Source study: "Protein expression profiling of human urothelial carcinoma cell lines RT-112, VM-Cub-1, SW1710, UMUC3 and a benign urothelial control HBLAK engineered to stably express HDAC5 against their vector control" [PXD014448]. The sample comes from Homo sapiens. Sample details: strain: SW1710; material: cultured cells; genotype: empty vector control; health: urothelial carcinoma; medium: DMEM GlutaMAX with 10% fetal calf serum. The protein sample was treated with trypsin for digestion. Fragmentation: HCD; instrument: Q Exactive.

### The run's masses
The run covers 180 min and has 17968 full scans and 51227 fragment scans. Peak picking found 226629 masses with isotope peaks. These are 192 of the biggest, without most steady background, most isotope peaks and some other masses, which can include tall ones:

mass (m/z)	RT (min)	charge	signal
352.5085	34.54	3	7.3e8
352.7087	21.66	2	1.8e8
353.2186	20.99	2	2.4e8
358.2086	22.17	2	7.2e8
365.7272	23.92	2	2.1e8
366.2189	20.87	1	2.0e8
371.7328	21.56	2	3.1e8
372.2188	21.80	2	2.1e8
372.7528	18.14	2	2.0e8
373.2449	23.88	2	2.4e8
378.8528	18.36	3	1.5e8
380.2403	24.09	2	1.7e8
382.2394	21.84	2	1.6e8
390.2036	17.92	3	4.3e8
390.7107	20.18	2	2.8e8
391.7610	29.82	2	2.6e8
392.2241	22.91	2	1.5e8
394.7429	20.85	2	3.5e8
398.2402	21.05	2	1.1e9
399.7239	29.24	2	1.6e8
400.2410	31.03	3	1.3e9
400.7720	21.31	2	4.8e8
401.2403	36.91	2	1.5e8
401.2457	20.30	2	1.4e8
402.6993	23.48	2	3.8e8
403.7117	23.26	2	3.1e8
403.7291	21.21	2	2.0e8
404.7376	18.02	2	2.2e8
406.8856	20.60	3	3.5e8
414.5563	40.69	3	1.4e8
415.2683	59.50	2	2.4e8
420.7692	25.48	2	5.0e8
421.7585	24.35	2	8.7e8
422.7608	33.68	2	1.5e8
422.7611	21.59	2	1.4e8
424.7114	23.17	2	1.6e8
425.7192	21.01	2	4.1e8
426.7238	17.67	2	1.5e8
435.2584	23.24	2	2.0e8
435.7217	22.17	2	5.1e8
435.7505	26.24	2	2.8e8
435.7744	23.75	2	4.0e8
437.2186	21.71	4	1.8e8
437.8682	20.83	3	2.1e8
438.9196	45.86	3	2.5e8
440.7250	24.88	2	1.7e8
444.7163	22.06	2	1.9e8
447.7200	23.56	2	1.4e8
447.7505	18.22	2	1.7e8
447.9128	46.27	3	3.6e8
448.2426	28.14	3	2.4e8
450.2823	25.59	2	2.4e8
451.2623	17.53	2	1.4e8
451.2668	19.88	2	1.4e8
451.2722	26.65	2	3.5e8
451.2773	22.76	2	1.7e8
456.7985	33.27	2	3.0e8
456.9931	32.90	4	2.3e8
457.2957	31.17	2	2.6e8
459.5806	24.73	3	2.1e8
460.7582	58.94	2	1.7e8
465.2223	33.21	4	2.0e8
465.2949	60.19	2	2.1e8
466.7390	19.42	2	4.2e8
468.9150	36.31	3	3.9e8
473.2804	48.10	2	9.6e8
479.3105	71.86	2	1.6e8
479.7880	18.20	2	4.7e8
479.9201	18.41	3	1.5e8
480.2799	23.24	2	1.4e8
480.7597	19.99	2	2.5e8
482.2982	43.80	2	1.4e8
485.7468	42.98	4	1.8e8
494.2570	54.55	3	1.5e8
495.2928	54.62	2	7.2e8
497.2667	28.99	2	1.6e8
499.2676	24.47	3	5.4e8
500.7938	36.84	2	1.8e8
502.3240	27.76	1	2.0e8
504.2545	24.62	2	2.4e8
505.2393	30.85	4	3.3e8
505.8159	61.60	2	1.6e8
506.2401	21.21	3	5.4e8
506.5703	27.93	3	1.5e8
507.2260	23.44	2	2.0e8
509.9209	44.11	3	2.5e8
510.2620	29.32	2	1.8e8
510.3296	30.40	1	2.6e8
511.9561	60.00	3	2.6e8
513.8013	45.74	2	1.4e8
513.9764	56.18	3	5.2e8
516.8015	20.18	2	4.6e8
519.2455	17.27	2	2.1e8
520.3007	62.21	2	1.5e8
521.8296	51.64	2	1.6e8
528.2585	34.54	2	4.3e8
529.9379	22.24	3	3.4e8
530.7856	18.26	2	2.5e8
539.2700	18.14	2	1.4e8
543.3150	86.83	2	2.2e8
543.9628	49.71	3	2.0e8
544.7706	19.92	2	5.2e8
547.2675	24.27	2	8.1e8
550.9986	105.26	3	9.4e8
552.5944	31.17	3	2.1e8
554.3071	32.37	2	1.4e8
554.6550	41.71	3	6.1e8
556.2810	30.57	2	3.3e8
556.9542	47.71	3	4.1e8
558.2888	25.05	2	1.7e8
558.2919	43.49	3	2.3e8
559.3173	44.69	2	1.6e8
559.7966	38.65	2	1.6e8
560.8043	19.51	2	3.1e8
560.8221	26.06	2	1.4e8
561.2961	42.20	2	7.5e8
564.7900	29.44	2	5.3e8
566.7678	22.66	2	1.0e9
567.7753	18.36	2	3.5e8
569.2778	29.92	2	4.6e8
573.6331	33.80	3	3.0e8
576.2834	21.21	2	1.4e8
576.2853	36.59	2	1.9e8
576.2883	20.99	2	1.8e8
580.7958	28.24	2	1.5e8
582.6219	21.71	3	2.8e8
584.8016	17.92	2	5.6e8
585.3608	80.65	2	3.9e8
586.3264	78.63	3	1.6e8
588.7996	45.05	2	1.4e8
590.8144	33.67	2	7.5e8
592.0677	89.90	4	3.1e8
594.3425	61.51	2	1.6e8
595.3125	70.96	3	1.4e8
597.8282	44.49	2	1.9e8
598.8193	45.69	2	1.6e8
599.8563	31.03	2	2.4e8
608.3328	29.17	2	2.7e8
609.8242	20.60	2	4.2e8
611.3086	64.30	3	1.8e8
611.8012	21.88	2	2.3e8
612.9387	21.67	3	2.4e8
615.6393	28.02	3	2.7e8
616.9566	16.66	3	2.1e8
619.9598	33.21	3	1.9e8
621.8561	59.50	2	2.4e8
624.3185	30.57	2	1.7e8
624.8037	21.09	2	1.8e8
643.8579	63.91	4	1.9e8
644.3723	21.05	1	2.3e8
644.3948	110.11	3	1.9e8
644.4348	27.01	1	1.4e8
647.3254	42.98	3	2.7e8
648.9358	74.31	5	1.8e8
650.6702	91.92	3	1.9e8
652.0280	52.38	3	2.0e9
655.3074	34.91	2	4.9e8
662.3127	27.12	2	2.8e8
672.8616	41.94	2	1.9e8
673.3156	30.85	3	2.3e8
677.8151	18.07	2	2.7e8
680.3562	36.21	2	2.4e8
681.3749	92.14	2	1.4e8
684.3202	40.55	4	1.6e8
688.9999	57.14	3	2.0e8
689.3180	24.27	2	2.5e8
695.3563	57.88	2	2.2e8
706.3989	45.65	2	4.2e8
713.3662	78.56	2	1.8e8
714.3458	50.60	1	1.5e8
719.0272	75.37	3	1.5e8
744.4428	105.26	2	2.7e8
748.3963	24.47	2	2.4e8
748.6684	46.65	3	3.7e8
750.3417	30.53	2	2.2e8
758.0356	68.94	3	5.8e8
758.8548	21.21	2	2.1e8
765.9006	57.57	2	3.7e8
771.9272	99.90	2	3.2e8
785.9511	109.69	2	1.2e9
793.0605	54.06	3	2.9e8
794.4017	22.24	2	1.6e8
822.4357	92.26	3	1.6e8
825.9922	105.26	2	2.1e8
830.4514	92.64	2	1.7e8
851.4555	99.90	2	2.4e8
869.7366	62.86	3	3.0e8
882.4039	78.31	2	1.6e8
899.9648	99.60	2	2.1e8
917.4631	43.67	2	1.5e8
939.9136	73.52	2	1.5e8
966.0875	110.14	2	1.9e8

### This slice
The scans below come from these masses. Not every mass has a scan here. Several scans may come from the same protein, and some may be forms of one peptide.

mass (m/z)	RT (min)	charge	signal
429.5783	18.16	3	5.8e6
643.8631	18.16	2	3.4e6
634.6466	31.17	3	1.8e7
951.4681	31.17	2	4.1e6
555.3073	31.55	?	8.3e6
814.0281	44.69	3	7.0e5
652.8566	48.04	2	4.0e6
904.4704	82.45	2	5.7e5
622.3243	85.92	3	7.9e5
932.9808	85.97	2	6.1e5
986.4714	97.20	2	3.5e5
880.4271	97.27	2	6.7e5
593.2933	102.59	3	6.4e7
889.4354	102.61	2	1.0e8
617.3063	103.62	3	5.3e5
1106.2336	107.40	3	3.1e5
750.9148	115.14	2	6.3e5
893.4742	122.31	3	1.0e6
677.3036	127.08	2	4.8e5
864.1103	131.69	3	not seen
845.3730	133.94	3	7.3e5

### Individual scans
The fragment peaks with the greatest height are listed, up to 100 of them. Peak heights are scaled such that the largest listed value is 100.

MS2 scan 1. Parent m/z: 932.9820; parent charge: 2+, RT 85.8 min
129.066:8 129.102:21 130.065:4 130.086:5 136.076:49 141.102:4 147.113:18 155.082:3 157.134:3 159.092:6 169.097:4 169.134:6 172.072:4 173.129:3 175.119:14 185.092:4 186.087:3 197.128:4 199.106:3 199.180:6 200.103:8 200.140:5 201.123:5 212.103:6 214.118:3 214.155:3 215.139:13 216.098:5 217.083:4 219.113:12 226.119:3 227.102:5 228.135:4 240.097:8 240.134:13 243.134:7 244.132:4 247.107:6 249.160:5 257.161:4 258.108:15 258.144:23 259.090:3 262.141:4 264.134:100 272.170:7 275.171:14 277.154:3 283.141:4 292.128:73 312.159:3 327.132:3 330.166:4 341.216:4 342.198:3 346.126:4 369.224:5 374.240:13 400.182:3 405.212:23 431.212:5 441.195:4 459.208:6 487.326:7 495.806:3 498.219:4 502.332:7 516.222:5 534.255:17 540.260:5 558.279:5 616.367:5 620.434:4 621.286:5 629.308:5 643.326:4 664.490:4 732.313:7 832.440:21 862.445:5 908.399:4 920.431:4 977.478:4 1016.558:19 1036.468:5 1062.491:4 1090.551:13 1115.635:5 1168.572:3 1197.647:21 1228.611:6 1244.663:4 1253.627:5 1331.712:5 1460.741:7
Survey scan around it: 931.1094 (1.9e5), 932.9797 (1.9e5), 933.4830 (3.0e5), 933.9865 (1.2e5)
Assigned peaks: [(264.134, "a2"), (292.128, "b2"), (136.076, "Imm-Y"), (405.212, "b3"), (258.144, "y2-NH3"), (129.102, "y1-H2O"), (832.440, "y7"), (1016.558, "y9"), (147.113, "y1"), (534.255, "b4"), (275.171, "y2"), (374.240, "y3"), (215.139, "internal LE-CO"), (129.066, "b1"), (487.326, "y4"), (243.134, "internal LE"), (1460.741, "y13"), (732.313, "b6-H2O"), (459.208, "internal LESE"), (249.160, "internal YL-CO"), (1331.712, "y12"), (130.086, "y1-NH3"), (201.123, "internal IS"), (621.286, "b5"), (200.140, "internal VQ-CO"), (616.367, "y5"), (1115.635, "y10"), (228.135, "internal VQ"), (346.126, "internal ESE"), (330.166, "internal LES"), (257.161, "y2-H2O"), (920.431, "b8"), (217.083, "internal ES"), (1244.663, "y11"), (341.216, "internal LVQ"), (259.090, "internal EE"), (277.154, "internal YL"), (173.129, "internal IS-CO")]
Peptide call: [+57.0215]-AYLESEVAISEELVQK (probable)
From: Reticulon-4 (RTN4, Q9NQC3)

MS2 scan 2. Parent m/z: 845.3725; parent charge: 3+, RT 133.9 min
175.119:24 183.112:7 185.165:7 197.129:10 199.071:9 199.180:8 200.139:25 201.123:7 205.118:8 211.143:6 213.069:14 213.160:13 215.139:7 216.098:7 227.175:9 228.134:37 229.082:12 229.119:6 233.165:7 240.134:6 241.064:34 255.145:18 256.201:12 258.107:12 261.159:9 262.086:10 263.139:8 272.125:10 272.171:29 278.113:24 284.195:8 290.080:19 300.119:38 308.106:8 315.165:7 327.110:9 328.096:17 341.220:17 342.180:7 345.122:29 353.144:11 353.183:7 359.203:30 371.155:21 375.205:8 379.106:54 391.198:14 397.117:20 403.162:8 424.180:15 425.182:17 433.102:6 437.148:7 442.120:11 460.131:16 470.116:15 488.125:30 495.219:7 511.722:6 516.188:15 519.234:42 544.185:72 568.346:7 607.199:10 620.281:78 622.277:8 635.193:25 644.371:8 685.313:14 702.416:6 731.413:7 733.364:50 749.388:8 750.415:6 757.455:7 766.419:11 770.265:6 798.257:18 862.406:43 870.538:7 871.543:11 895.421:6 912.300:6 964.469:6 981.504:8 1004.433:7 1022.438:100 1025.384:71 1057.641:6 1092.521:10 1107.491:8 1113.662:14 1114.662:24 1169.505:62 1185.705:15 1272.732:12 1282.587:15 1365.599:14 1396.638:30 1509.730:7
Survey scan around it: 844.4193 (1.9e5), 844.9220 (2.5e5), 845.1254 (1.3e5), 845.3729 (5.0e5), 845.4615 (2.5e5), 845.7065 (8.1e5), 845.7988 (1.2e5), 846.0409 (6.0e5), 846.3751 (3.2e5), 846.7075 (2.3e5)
Assigned peaks: [(1022.438, "y8"), (620.281, "y5"), (1025.384, "b8"), (1169.505, "y9"), (733.364, "y6"), (862.406, "y7"), (519.234, "y4"), (228.134, "internal NL"), (241.064, "b2"), (1396.638, "y11"), (488.125, "b4"), (359.203, "y3"), (345.122, "internal PSC[+57.0215]"), (272.171, "y2"), (200.139, "internal NL-CO"), (635.193, "b5"), (278.113, "internal YN"), (175.119, "y1"), (290.080, "internal C[+57.0215]E"), (798.257, "b6"), (255.145, "y2-NH3"), (341.220, "internal NLL"), (328.096, "b3"), (425.182, "internal FYN"), (460.131, "a4"), (1282.587, "y10"), (470.116, "b4-H2O"), (213.069, "a2"), (1365.599, "b11"), (391.198, "internal YNL"), (197.129, "internal LT-H2O"), (262.086, "internal TC[+57.0215]"), (607.199, "a5"), (327.110, "internal PSC[+57.0215]-H2O"), (261.159, "internal LF"), (227.175, "internal LL"), (403.162, "internal C[+57.0215]EL"), (375.205, "internal NLF"), (199.180, "internal LL-CO"), (308.106, "internal C[+57.0215]F"), (233.165, "internal LF-CO"), (342.180, "y3-NH3"), (437.148, "internal FC[+57.0215]E"), (215.139, "internal LT"), (1004.433, "y8-H2O"), (912.300, "b7"), (511.722, "y8++"), (770.265, "a6")]
Peptide call: C[+39.9949]PSC[+57.0215]FYNLLNLFC[+57.0215]ELTC[+57.0215]SPR (favoured)
From: NPC intracellular cholesterol transporter 1 (NPC1, O15118), if the peptide is right

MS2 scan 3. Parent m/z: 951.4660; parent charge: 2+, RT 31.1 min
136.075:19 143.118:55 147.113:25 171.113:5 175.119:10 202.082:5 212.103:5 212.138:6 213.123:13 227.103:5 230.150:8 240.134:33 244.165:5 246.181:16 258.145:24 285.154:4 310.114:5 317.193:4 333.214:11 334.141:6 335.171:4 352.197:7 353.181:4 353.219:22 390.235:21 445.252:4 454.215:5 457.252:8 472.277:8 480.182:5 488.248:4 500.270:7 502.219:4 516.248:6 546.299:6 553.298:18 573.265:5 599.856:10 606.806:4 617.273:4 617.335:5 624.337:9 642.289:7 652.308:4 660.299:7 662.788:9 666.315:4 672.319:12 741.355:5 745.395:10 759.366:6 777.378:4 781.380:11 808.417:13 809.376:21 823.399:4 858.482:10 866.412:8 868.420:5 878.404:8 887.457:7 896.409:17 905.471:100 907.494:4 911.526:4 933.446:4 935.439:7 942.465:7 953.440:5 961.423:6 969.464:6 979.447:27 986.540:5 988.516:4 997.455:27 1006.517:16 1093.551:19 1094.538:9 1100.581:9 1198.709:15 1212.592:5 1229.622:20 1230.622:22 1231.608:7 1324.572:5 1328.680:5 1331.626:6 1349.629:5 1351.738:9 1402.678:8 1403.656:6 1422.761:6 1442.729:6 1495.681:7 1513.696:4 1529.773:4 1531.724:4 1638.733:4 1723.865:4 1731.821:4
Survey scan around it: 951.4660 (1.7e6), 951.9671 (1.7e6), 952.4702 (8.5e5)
Assigned peaks: [(905.471, "y9"), (143.118, "a1"), (240.134, "b2-H2O"), (997.455, "b9"), (979.447, "b9-H2O"), (147.113, "y1"), (258.145, "b2"), (1230.622, "y12"), (353.219, "b3-H2O"), (809.376, "b7"), (390.235, "y4"), (1093.551, "y11"), (136.075, "Imm-Y"), (553.298, "y5"), (896.409, "b8"), (1006.517, "y10"), (246.181, "y2"), (808.417, "y8"), (672.319, "b6"), (781.380, "a7"), (333.214, "y3"), (624.337, "y6"), (1402.678, "y14"), (472.277, "a4"), (866.412, "y17++"), (230.150, "a2"), (878.404, "b17++"), (887.457, "y9-H2O"), (942.465, "precursor-H2O++"), (500.270, "b4"), (1331.626, "b13-H2O"), (516.248, "internal PPSAY"), (969.464, "a9"), (868.420, "a8"), (1349.629, "b13"), (171.113, "b1"), (1212.592, "y12-H2O"), (573.265, "internal PPSAYG"), (310.114, "internal GDH"), (1638.733, "b16-H2O"), (1531.724, "y15"), (353.181, "internal PPSA"), (988.516, "y10-H2O"), (1513.696, "y15-H2O"), (1731.821, "y17"), (666.315, "b13-H2O++"), (606.806, "y12-H2O++")]
Peptide call: [+57.0215]-LSLEGDHSTPPSAYGSVK (probable)
From: Annexin A2 (ANXA2, P07355) (or a close relative)

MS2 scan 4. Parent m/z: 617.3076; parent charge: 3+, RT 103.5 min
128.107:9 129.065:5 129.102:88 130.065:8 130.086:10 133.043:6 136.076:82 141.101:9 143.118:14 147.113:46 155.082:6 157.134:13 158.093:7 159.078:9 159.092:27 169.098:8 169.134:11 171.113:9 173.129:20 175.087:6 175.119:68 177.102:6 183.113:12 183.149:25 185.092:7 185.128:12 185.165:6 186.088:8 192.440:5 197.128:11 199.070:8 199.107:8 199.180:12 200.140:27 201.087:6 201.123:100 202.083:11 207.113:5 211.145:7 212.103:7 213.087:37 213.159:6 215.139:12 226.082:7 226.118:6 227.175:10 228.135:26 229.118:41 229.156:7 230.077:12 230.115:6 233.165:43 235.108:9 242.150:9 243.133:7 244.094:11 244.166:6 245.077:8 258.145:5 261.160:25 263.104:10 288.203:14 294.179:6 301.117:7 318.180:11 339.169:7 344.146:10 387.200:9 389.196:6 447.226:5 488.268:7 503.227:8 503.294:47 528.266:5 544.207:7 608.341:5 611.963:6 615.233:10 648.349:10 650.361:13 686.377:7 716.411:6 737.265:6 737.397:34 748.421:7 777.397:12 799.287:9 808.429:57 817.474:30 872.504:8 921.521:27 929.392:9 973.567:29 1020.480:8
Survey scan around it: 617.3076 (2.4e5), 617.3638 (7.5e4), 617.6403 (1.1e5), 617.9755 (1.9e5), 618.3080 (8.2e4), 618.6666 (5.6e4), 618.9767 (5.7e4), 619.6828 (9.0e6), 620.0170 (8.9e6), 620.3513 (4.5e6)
Assigned peaks: [(175.119, "y1"), (808.429, "y8"), (503.294, "y5"), (737.397, "y7"), (921.521, "y9"), (650.361, "y6"), (230.077, "b2"), (318.180, "internal FGL"), (202.083, "a2"), (615.233, "b6"), (799.287, "b8-NH3"), (929.392, "b9"), (301.117, "b3"), (158.093, "y1-NH3"), (544.207, "b5"), (258.145, "internal GLS")]
Peptide call: [+57.0215]-GDADQASNILASFGLSAR (favoured)
From: Matrin-3 (MATR3, P43243), if the peptide is right

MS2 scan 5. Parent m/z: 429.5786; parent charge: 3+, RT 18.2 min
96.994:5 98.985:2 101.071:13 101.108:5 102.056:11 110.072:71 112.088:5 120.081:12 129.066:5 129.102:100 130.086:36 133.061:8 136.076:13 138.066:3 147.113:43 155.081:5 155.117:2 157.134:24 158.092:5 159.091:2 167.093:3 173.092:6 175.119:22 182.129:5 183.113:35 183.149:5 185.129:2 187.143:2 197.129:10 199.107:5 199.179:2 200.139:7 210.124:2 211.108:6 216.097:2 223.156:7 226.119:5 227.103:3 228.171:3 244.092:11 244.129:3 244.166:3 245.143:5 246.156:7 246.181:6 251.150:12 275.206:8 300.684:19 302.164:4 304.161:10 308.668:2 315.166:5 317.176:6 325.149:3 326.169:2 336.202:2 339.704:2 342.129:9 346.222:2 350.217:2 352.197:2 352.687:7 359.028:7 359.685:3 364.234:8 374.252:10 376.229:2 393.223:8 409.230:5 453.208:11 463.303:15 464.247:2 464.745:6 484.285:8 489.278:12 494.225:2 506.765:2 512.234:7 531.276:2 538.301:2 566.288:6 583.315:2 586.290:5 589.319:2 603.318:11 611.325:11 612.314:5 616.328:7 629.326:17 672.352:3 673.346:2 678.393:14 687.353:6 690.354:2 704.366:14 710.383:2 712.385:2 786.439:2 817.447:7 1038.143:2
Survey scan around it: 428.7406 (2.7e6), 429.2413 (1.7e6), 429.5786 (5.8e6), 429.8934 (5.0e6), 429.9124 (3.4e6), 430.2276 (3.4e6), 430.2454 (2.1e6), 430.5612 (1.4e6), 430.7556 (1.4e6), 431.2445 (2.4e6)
Assigned peaks: [(129.102, "y1-H2O"), (110.072, "Imm-H"), (147.113, "y1"), (130.086, "y1-NH3"), (300.684, "b5++"), (463.303, "b4"), (251.150, "b2"), (102.056, "Imm-E"), (342.129, "internal PED"), (275.206, "y2"), (364.234, "b3"), (616.328, "y5"), (223.156, "a2"), (101.108, "Imm-K"), (308.668, "y5++"), (506.765, "b9++"), (336.202, "b6++"), (350.217, "internal LVH"), (346.222, "b3-H2O")]
Peptide call: HLLVHAPEDKK (secure)
From: ATP-citrate synthase (ACLY, P53396)

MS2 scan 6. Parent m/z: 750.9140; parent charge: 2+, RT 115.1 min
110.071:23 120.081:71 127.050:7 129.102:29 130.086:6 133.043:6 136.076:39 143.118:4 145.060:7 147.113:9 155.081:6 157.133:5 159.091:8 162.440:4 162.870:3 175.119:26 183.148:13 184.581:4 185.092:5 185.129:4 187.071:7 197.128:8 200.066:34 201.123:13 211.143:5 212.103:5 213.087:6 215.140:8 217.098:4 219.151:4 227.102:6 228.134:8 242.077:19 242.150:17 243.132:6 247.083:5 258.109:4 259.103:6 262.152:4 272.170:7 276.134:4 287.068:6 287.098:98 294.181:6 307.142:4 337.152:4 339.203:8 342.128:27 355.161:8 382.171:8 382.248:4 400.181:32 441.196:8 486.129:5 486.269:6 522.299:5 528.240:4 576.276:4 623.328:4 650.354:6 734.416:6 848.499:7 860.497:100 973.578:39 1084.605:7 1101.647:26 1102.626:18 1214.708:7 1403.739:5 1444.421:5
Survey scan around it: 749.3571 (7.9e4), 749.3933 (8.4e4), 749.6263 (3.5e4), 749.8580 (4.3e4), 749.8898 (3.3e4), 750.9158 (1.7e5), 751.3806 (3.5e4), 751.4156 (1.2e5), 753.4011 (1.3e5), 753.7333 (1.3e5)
Assigned peaks: [(860.497, "y7"), (287.098, "b2"), (120.081, "Imm-F"), (973.578, "y8"), (400.181, "b3"), (175.119, "y1"), (1101.647, "y9"), (242.150, "internal LQ"), (201.123, "internal LS"), (183.148, "internal LP-CO"), (382.171, "b3-H2O"), (228.134, "internal NL"), (339.203, "internal QLP"), (1214.708, "y10"), (145.060, "a1"), (1084.605, "y9-NH3"), (259.103, "a2"), (650.354, "y5"), (486.269, "internal PLQF"), (211.143, "internal LP"), (522.299, "y4"), (528.240, "b4"), (262.152, "y2"), (276.134, "internal QF")]
Peptide call: [+57.0215]-DNLQLPLQFLSR (favoured)
From: NPC intracellular cholesterol transporter 1 (NPC1, O15118), if the peptide is right

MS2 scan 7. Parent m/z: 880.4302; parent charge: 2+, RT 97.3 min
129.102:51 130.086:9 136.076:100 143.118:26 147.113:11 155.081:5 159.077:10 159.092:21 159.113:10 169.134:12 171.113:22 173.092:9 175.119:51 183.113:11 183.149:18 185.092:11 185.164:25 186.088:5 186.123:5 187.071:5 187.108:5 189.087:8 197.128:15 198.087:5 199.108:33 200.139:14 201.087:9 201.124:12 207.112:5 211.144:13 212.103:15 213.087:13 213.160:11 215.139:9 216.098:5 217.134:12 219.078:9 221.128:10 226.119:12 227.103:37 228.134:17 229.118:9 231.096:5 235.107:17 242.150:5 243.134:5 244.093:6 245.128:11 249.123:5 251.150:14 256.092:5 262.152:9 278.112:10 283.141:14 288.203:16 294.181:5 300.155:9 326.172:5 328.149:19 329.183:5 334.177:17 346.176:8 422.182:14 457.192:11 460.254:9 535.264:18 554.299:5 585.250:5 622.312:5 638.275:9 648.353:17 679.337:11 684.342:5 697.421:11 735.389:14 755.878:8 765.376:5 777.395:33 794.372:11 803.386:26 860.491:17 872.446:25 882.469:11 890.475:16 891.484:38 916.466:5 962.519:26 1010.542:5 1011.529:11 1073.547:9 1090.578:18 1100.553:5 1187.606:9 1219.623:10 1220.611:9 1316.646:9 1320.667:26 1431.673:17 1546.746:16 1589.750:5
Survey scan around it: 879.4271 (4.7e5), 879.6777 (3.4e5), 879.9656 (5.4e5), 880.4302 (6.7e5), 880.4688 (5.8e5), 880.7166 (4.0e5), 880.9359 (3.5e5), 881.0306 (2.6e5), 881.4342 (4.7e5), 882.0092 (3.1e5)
Assigned peaks: [(175.119, "y1"), (777.395, "y6"), (1320.667, "b13-H2O"), (143.118, "a2"), (171.113, "b2"), (1090.578, "y9"), (535.264, "y4"), (648.353, "y5"), (228.134, "b3"), (1431.673, "y12"), (890.475, "y7"), (422.182, "y3"), (200.139, "a3"), (245.128, "y2-NH3"), (262.152, "y2"), (1316.646, "y11"), (1187.606, "y10"), (1589.750, "y14"), (329.183, "b4")]
Peptide call: GLGTDED[-18.0106]SLIEIIC[+57.0215]SR (favoured) / GLGTD[-18.0106]EDSLIEIIC[+57.0215]SR (outside chance) / GLGTDE[-18.0106]DSLIEIIC[+57.0215]SR (outside chance)
From: Annexin A2 (ANXA2, P07355) (or a close relative)

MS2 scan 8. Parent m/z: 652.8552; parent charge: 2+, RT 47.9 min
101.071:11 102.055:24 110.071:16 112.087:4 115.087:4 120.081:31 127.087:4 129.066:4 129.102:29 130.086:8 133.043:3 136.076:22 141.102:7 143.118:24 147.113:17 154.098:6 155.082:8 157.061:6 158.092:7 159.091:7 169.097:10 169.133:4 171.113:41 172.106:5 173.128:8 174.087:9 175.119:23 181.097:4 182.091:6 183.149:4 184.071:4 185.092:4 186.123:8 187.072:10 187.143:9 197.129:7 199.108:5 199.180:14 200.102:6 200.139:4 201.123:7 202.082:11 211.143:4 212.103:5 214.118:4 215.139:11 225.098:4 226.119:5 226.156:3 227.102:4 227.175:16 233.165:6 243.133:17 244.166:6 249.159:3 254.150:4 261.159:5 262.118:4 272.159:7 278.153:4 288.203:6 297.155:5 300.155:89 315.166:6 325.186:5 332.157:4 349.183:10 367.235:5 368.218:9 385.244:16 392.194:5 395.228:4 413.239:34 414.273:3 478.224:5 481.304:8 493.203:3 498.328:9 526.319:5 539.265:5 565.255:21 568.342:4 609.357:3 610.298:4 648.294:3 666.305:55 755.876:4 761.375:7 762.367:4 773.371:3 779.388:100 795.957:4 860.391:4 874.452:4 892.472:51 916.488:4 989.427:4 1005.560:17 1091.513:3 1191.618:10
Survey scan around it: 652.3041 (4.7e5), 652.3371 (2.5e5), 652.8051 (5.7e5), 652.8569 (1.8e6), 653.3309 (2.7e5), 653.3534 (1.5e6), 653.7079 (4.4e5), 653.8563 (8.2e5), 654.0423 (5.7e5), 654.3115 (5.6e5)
Assigned peaks: [(779.388, "y7"), (300.155, "b3"), (666.305, "y6"), (892.472, "y8"), (171.113, "b2"), (413.239, "b4"), (102.055, "Imm-E"), (143.118, "a2"), (175.119, "y1"), (565.255, "y5"), (243.133, "internal EL"), (1005.560, "y9"), (385.244, "a4"), (227.175, "internal LI"), (199.180, "internal LI-CO"), (215.139, "internal LT"), (187.072, "internal GE"), (1191.618, "y11"), (349.183, "y3"), (498.328, "a5"), (187.143, "internal LT-CO"), (272.159, "a3"), (197.129, "internal LT-H2O"), (761.375, "y7-H2O"), (158.092, "y1-NH3"), (526.319, "b5"), (478.224, "y4"), (332.157, "y3-NH3"), (112.087, "Imm-R-NH3"), (395.228, "b4-H2O"), (762.367, "y7-NH3"), (648.294, "y6-H2O")]
Peptide call: LGELILTSESSR (secure)
From: Large ribosomal subunit protein mL62 (MRPL58, Q14197)
Probably mixed in: NSLESYAFNMK/2 at m/z 652.30, with y1 147.113, b2 202.082, y2 278.153, b3 315.166, y3 392.194, y4 539.265, y5 610.298, y7 860.391

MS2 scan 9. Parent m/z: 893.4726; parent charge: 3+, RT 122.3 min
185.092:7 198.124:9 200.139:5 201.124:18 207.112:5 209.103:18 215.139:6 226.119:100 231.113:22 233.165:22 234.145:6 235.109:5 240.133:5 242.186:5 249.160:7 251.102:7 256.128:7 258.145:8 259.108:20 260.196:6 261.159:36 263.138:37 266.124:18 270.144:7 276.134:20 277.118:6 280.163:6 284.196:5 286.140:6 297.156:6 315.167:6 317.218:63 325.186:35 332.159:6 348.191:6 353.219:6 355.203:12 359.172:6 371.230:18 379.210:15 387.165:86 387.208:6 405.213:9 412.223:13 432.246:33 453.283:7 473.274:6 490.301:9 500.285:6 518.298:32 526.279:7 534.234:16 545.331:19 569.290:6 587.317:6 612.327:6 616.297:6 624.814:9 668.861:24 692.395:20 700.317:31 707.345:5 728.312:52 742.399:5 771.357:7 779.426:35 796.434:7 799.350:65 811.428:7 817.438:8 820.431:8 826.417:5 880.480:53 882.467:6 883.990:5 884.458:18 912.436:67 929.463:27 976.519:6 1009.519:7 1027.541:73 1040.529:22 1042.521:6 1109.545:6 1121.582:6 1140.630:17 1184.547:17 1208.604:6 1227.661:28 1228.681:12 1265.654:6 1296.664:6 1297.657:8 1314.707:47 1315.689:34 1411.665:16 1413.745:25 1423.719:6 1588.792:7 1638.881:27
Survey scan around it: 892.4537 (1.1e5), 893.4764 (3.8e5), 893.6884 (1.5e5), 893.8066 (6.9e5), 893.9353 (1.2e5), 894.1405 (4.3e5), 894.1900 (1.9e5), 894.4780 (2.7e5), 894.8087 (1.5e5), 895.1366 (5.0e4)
Assigned peaks: [(226.119, "internal PQ"), (387.165, "b3"), (1027.541, "y9"), (912.436, "b8"), (799.350, "b7"), (317.218, "y3"), (880.480, "y8"), (728.312, "b6"), (1314.707, "y12"), (261.159, "internal IF"), (779.426, "y7"), (325.186, "internal PQV"), (432.246, "y4"), (700.317, "a6"), (1227.661, "y11"), (1638.881, "y15"), (1413.745, "y13"), (1040.529, "b9"), (233.165, "internal IF-CO"), (231.113, "a2"), (692.395, "y6"), (259.108, "b2"), (276.134, "internal FQ"), (545.331, "y5"), (266.124, "internal GHA"), (209.103, "internal HA"), (201.124, "internal SI"), (1140.630, "y10"), (534.234, "b4"), (379.210, "internal GHAL"), (198.124, "internal PQ-CO"), (624.814, "b11-NH3++"), (817.438, "b15-H2O++"), (1297.657, "y12-NH3"), (811.428, "y15-NH3++"), (771.357, "a7"), (453.283, "internal KPQV"), (1009.519, "y9-H2O"), (1296.664, "y12-H2O"), (260.196, "y2"), (569.290, "b10++"), (286.140, "internal LDG"), (348.191, "internal SIF"), (1265.654, "b11"), (315.167, "internal QVS"), (297.156, "internal QVS-H2O"), (359.172, "a3"), (883.990, "y16++"), (826.417, "b15++"), (242.186, "y2-H2O"), (207.112, "internal SF-CO"), (235.109, "internal SF")]
Peptide call: [-17.0265]-QFQFGHALKPQVSSIFTSFLDGLK (secure)
From: Alkyldihydroxyacetonephosphate synthase, peroxisomal (AGPS, O00116)

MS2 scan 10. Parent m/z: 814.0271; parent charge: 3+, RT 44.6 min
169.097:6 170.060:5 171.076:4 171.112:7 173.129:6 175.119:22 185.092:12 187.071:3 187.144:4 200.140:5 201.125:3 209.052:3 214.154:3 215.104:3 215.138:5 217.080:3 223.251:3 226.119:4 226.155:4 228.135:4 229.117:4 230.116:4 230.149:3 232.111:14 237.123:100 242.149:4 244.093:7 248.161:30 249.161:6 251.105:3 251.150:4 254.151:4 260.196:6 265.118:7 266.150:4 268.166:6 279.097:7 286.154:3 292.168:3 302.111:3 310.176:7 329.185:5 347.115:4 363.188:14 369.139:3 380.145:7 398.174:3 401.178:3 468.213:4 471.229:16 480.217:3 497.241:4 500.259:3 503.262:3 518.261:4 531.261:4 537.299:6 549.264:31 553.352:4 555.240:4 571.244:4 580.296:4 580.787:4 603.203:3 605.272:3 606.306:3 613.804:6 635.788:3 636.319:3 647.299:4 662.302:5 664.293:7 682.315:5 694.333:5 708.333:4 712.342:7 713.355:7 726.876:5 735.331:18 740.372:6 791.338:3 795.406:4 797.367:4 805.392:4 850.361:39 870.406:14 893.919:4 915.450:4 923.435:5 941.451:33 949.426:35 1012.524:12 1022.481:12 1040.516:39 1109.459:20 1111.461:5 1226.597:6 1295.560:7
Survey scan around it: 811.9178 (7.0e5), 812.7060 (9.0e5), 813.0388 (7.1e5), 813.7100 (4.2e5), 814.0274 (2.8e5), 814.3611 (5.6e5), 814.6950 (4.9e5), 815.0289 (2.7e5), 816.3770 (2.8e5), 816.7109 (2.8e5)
Assigned peaks: [(850.361, "y7"), (949.426, "y8"), (549.264, "y4"), (248.161, "y2"), (1109.459, "y9"), (735.331, "y6"), (363.188, "y3"), (664.293, "y5"), (171.112, "b1"), (200.140, "a2"), (662.302, "b6-H2O"), (329.185, "b3"), (531.261, "y4-H2O"), (230.116, "internal TGA"), (228.135, "b2"), (555.240, "y9++"), (605.272, "b5-H2O"), (230.149, "y2-H2O")]
Peptide call: [+57.0215]-LGTYMGHTGAVWC[+57.0215]VDADWDTK (favoured) / LGTYMGH[+57.0215]TGAVWC[+57.0215]VDADWDTK (outside chance)
From: Eukaryotic translation initiation factor 3 subunit I (EIF3I, Q13347), if the peptide is right

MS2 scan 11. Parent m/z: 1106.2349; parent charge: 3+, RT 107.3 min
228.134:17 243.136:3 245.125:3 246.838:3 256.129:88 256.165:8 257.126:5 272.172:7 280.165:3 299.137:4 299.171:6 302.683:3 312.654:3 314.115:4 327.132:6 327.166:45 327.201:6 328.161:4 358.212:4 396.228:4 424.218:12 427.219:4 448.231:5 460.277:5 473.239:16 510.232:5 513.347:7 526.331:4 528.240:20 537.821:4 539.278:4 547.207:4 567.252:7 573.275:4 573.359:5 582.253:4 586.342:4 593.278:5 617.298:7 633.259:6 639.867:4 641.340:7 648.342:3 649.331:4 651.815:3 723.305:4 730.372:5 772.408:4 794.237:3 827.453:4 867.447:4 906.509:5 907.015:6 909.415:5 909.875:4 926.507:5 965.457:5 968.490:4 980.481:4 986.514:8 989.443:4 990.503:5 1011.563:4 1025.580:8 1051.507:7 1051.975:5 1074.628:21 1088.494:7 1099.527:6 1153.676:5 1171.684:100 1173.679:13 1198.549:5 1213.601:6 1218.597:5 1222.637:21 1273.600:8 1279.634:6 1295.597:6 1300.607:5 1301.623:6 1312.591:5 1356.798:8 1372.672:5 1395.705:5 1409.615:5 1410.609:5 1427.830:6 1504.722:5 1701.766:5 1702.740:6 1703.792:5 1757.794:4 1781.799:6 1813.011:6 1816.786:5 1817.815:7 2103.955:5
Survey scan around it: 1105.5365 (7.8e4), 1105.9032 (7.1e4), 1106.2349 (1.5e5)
Assigned peaks: [(1171.684, "y11"), (1074.628, "y10"), (1222.637, "y22++"), (473.239, "internal PLFD"), (986.514, "y18++"), (1356.798, "y13"), (641.340, "internal PTWAGK"), (1213.601, "b13-NH3"), (907.015, "y17++ 13C"), (1427.830, "y14"), (257.126, "b3"), (1153.676, "y11-H2O"), (573.359, "y5"), (1372.672, "b27++"), (1703.792, "b17"), (460.277, "y4"), (906.509, "y17++"), (537.821, "y10++"), (358.212, "internal PLF"), (586.342, "y11++"), (328.161, "b4")]
Peptide call: [+43.0058]-AAAANSGSSLPLFDC[+57.0215]PTWAGKPPPGLHLDVVK (outside chance)
From: Nuclear inhibitor of protein phosphatase 1 (PPP1R8, Q12972), if the peptide is right

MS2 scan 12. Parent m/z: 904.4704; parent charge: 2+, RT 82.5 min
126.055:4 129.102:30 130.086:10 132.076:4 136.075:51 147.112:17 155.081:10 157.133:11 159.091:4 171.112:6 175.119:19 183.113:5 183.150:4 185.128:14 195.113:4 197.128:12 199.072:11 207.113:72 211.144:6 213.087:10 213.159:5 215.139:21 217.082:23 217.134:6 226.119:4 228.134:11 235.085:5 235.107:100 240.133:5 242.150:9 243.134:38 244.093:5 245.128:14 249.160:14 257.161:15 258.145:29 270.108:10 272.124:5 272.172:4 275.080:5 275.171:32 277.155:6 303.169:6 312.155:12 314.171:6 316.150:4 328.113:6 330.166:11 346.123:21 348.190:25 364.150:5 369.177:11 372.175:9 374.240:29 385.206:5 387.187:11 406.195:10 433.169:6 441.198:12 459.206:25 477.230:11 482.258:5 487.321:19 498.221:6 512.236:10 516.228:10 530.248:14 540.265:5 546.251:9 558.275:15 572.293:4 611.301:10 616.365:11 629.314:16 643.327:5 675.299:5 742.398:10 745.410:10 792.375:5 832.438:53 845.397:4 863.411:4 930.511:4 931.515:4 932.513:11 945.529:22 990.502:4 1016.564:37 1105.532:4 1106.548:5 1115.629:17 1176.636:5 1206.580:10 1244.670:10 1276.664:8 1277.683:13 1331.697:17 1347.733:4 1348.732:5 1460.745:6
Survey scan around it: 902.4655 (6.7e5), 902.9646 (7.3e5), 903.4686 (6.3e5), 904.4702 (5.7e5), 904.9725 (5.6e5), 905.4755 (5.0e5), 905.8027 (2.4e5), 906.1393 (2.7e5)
Compared with scan 1, the neutral mass is about 57.02 Da lighter. Shared peaks include that scan's y4, y5, y7, y9, y10, y11, y12 and y13. Moved by the same mass: scan 1's b2 to 235.107, b3 to 348.190, b4 to 477.230, b8 to 863.411.
Assigned peaks: [(235.107, "b2"), (207.113, "a2"), (832.438, "y7"), (136.075, "Imm-Y"), (243.134, "internal LE"), (1016.564, "y9"), (275.171, "y2"), (129.102, "y1-H2O"), (374.240, "y3"), (258.145, "y2-NH3"), (459.206, "internal LESE"), (348.190, "b3"), (217.082, "internal ES"), (945.529, "y8"), (215.139, "internal LE-CO"), (346.123, "internal ESE"), (487.321, "y4"), (147.112, "y1"), (1331.697, "y12"), (1115.629, "y10"), (257.161, "y2-H2O"), (249.160, "internal YL-CO"), (185.128, "internal AI"), (312.155, "internal LES-H2O"), (330.166, "internal LES"), (199.072, "internal ES-H2O"), (616.365, "y5"), (477.230, "b4"), (157.133, "internal AI-CO"), (228.134, "internal VQ"), (387.187, "internal SEVA"), (745.410, "y6"), (406.195, "internal YLE"), (130.086, "y1-NH3"), (1244.670, "y11"), (372.175, "internal EEL"), (546.251, "b5-H2O"), (1460.745, "y13"), (328.113, "internal ESE-H2O"), (277.155, "internal YL"), (171.112, "internal VA"), (213.159, "internal LV"), (675.299, "b6-H2O"), (792.375, "b7"), (845.397, "b8-H2O"), (863.411, "b8"), (316.150, "internal SEV")]
Peptide call: AYLESEVAISEELVQK (secure)
From: Reticulon-4 (RTN4, Q9NQC3)

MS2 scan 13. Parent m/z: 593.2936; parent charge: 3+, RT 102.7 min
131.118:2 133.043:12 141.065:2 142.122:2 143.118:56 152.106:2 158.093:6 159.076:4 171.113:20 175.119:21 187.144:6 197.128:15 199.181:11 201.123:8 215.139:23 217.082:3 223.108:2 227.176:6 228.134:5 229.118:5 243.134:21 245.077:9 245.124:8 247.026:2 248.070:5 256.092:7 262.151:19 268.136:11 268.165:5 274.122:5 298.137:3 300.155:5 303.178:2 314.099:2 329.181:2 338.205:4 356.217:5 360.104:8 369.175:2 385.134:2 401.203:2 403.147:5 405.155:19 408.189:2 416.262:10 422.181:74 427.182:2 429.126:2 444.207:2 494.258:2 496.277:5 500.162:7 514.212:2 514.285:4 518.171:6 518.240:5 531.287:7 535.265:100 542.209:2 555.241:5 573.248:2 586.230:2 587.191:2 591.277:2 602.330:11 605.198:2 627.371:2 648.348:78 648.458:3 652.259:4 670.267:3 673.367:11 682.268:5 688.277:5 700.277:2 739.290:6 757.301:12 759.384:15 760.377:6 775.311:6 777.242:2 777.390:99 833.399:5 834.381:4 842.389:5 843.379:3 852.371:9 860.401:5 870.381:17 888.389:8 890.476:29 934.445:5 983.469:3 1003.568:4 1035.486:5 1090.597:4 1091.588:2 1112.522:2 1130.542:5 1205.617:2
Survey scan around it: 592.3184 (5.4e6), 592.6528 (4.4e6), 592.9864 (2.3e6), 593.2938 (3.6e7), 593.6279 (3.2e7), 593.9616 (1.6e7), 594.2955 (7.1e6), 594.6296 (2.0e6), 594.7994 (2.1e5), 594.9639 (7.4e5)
Assigned peaks: [(535.265, "y4"), (777.390, "y6"), (648.348, "y5"), (422.181, "y3"), (143.118, "a2"), (890.476, "y7"), (215.139, "internal IE-CO"), (243.134, "internal IE"), (175.119, "y1"), (171.113, "b2"), (262.151, "y2"), (405.155, "y3-NH3"), (870.381, "b9-H2O"), (759.384, "y6-H2O"), (757.301, "b8-H2O"), (133.043, "Imm-C(cam)"), (199.181, "internal LI-CO"), (268.136, "y4++"), (245.077, "internal DE"), (201.123, "internal SL"), (888.389, "b9"), (245.124, "y2-NH3"), (360.104, "internal DED"), (227.176, "internal LI"), (775.311, "b8"), (158.093, "y1-NH3"), (356.217, "internal LIE"), (274.122, "internal IC[+57.0215]"), (555.241, "b6-H2O"), (860.401, "a9"), (688.277, "b7"), (228.134, "b3"), (248.070, "internal C[+57.0215]S"), (518.240, "y4-NH3"), (403.147, "internal GTDE"), (159.076, "internal GT"), (1003.568, "y8"), (1090.597, "y9"), (338.205, "internal LIE-H2O"), (217.082, "internal TD"), (983.469, "b10-H2O"), (670.267, "b7-H2O"), (1205.617, "y10"), (141.065, "internal GT-H2O"), (329.181, "b4"), (444.207, "b5"), (573.248, "b6")]
Peptide call: GLGTDEDSLIEIIC[+57.0215]SR (secure)
From: Annexin A2 (ANXA2, P07355) (or a close relative)

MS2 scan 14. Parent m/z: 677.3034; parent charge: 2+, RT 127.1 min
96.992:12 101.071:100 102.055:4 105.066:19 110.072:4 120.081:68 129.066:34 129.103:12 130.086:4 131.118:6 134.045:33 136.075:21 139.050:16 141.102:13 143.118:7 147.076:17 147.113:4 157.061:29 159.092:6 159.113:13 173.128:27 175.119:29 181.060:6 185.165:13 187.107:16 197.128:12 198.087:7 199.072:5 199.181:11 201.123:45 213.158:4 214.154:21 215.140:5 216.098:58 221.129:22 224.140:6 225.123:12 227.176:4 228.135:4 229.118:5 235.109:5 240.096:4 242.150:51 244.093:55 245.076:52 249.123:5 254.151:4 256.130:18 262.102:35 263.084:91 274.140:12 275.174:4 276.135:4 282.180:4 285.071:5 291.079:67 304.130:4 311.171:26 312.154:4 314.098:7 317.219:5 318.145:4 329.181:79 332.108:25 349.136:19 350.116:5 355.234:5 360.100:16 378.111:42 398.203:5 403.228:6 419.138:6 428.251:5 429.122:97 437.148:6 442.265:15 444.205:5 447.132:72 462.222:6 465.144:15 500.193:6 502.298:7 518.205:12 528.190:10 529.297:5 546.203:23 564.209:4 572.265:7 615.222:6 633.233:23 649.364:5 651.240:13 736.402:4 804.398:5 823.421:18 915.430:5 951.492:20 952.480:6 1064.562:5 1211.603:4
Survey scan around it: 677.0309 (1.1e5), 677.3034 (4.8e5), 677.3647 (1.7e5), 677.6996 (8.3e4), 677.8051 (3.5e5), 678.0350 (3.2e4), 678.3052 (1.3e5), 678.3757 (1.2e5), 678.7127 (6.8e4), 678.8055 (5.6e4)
Assigned peaks: [(101.071, "Imm-Q"), (263.084, "a2"), (329.181, "internal SLQ"), (447.132, "b4-H2O"), (120.081, "Imm-F"), (291.079, "b2"), (244.093, "y2-H2O"), (245.076, "y2-NH3"), (378.111, "b3"), (262.102, "y2"), (134.045, "y1"), (311.171, "internal SLQ-H2O"), (332.108, "y3-NH3"), (633.233, "b6-H2O"), (546.203, "b5-H2O"), (349.136, "y3"), (256.130, "internal SSV-H2O"), (360.100, "b3-H2O"), (465.144, "b4"), (442.265, "internal SLQL"), (651.240, "b6"), (274.140, "internal SSV"), (572.265, "y5-H2O"), (437.148, "a4"), (462.222, "y4"), (350.116, "a3"), (355.234, "internal LQL"), (428.251, "internal VSLQ"), (444.205, "y4-H2O"), (564.209, "b5")]
Peptide call: C[+39.9949]FSSVSLQLSQD (favoured)
From: Caveolin-2 (CAV2, P51636), if the peptide is right

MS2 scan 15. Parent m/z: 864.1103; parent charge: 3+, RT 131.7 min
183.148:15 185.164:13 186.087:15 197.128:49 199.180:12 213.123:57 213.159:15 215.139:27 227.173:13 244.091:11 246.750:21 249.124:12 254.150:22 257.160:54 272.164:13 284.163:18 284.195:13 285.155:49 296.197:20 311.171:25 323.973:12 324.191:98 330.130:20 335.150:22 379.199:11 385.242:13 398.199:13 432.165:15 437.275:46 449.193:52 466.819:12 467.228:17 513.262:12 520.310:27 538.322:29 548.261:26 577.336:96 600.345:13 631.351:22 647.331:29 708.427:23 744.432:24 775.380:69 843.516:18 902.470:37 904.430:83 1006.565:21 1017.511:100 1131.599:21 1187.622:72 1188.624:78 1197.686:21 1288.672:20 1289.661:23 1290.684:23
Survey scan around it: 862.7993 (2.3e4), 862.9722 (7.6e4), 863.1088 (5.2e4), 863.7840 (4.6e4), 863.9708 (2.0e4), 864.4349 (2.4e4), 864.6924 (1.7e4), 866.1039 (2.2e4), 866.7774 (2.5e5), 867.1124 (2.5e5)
Assigned peaks: [(197.128, "b2"), (647.331, "b13++"), (311.171, "b3"), (335.150, "y2"), (284.163, "b6++")]
Peptide call: VPNGAKQADSDIPLDRLTISYC[+57.0215]R selected as M+1 (outside chance)
From: Large ribosomal subunit protein mL62 (MRPL58, Q14197), if the peptide is right

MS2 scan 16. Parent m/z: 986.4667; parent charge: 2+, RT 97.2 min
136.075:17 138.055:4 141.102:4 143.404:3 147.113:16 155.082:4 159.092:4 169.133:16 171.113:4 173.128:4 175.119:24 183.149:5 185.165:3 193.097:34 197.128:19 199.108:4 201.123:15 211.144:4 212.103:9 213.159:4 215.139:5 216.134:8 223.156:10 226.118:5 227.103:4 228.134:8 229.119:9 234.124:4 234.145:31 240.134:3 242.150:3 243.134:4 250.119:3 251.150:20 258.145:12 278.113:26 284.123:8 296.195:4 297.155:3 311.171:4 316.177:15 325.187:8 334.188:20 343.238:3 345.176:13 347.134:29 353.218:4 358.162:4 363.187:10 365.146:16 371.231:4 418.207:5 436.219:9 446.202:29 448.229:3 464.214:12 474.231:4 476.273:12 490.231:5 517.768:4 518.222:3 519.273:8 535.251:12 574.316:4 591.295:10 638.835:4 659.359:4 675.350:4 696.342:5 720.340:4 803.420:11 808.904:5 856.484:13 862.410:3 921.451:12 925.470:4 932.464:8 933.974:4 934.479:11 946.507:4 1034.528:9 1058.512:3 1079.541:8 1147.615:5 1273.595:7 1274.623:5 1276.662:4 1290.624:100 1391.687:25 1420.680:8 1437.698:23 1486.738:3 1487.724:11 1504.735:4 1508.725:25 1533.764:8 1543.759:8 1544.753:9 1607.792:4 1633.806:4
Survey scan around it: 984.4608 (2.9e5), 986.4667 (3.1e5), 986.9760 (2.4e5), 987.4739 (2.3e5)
Assigned peaks: [(1290.624, "y11"), (193.097, "a1"), (446.202, "b4-H2O"), (347.134, "b3-H2O"), (278.113, "b2"), (1508.725, "y13"), (175.119, "y1"), (1437.698, "y12"), (136.075, "Imm-Y"), (365.146, "b3"), (535.251, "b5"), (464.214, "b4"), (258.145, "internal SVA"), (803.420, "y7"), (436.219, "a4"), (212.103, "internal PN"), (228.134, "internal GVA"), (1420.680, "y12-NH3"), (932.464, "y8"), (1079.541, "y9"), (519.273, "y4"), (1273.595, "y11-NH3"), (675.350, "y6"), (1607.792, "y14"), (171.113, "internal VA"), (448.229, "y3"), (250.119, "a2"), (240.134, "internal SVA-H2O")]
Peptide call: [+57.0215]-YGSVAFPNFEQGVAC[+57.0215]LR (favoured)
From: Alkyldihydroxyacetonephosphate synthase, peroxisomal (AGPS, O00116), if the peptide is right

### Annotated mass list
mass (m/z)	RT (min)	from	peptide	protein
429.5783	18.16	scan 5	HLLVHAPEDKK	ACLY
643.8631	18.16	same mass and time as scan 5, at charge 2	HLLVHAPEDKK	ACLY
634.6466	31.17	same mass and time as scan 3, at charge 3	[+57.0215]-LSLEGDHSTPPSAYGSVK	ANXA2 (or a close relative)
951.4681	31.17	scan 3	[+57.0215]-LSLEGDHSTPPSAYGSVK	ANXA2 (or a close relative)
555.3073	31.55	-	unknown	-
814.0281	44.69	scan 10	[+57.0215]-LGTYMGHTGAVWC[+57.0215]VDADWDTK (uncertain)	EIF3I, if the peptide is right
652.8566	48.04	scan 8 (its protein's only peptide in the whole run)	LGELILTSESSR	MRPL58 (rests on one peptide)
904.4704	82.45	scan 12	AYLESEVAISEELVQK	RTN4
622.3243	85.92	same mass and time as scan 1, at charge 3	[+57.0215]-AYLESEVAISEELVQK	RTN4
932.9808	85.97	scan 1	[+57.0215]-AYLESEVAISEELVQK	RTN4
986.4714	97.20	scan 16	[+57.0215]-YGSVAFPNFEQGVAC[+57.0215]LR (uncertain)	AGPS, if the peptide is right
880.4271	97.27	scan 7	GLGTDED[-18.0106]SLIEIIC[+57.0215]SR (site uncertain)	ANXA2 (or a close relative)
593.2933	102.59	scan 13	GLGTDEDSLIEIIC[+57.0215]SR	ANXA2 (or a close relative)
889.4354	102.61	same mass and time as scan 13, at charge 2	GLGTDEDSLIEIIC[+57.0215]SR	ANXA2 (or a close relative)
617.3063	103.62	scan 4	[+57.0215]-GDADQASNILASFGLSAR (uncertain)	MATR3, if the peptide is right
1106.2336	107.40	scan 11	[+43.0058]-AAAANSGSSLPLFDC[+57.0215]PTWAGKPPPGLHLDVVK (only a guess)	PPP1R8, if the peptide is right
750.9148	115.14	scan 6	[+57.0215]-DNLQLPLQFLSR (uncertain)	NPC1, if the peptide is right
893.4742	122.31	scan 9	[-17.0265]-QFQFGHALKPQVSSIFTSFLDGLK	AGPS
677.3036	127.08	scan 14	C[+39.9949]FSSVSLQLSQD (uncertain)	CAV2, if the peptide is right
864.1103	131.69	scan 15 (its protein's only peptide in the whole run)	VPNGAKQADSDIPLDRLTISYC[+57.0215]R selected as M+1 (only a guess)	MRPL58, if the peptide is right (rests on one peptide)
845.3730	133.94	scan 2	C[+39.9949]PSC[+57.0215]FYNLLNLFC[+57.0215]ELTC[+57.0215]SPR (uncertain)	NPC1, if the peptide is right

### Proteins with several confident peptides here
- Scans 3, 7 and 13: 2 peptides of Annexin A2 (ANXA2, P07355). These scans cover residues 11-28 and 120-135 of its 339 residues. Each could also come from a close relative.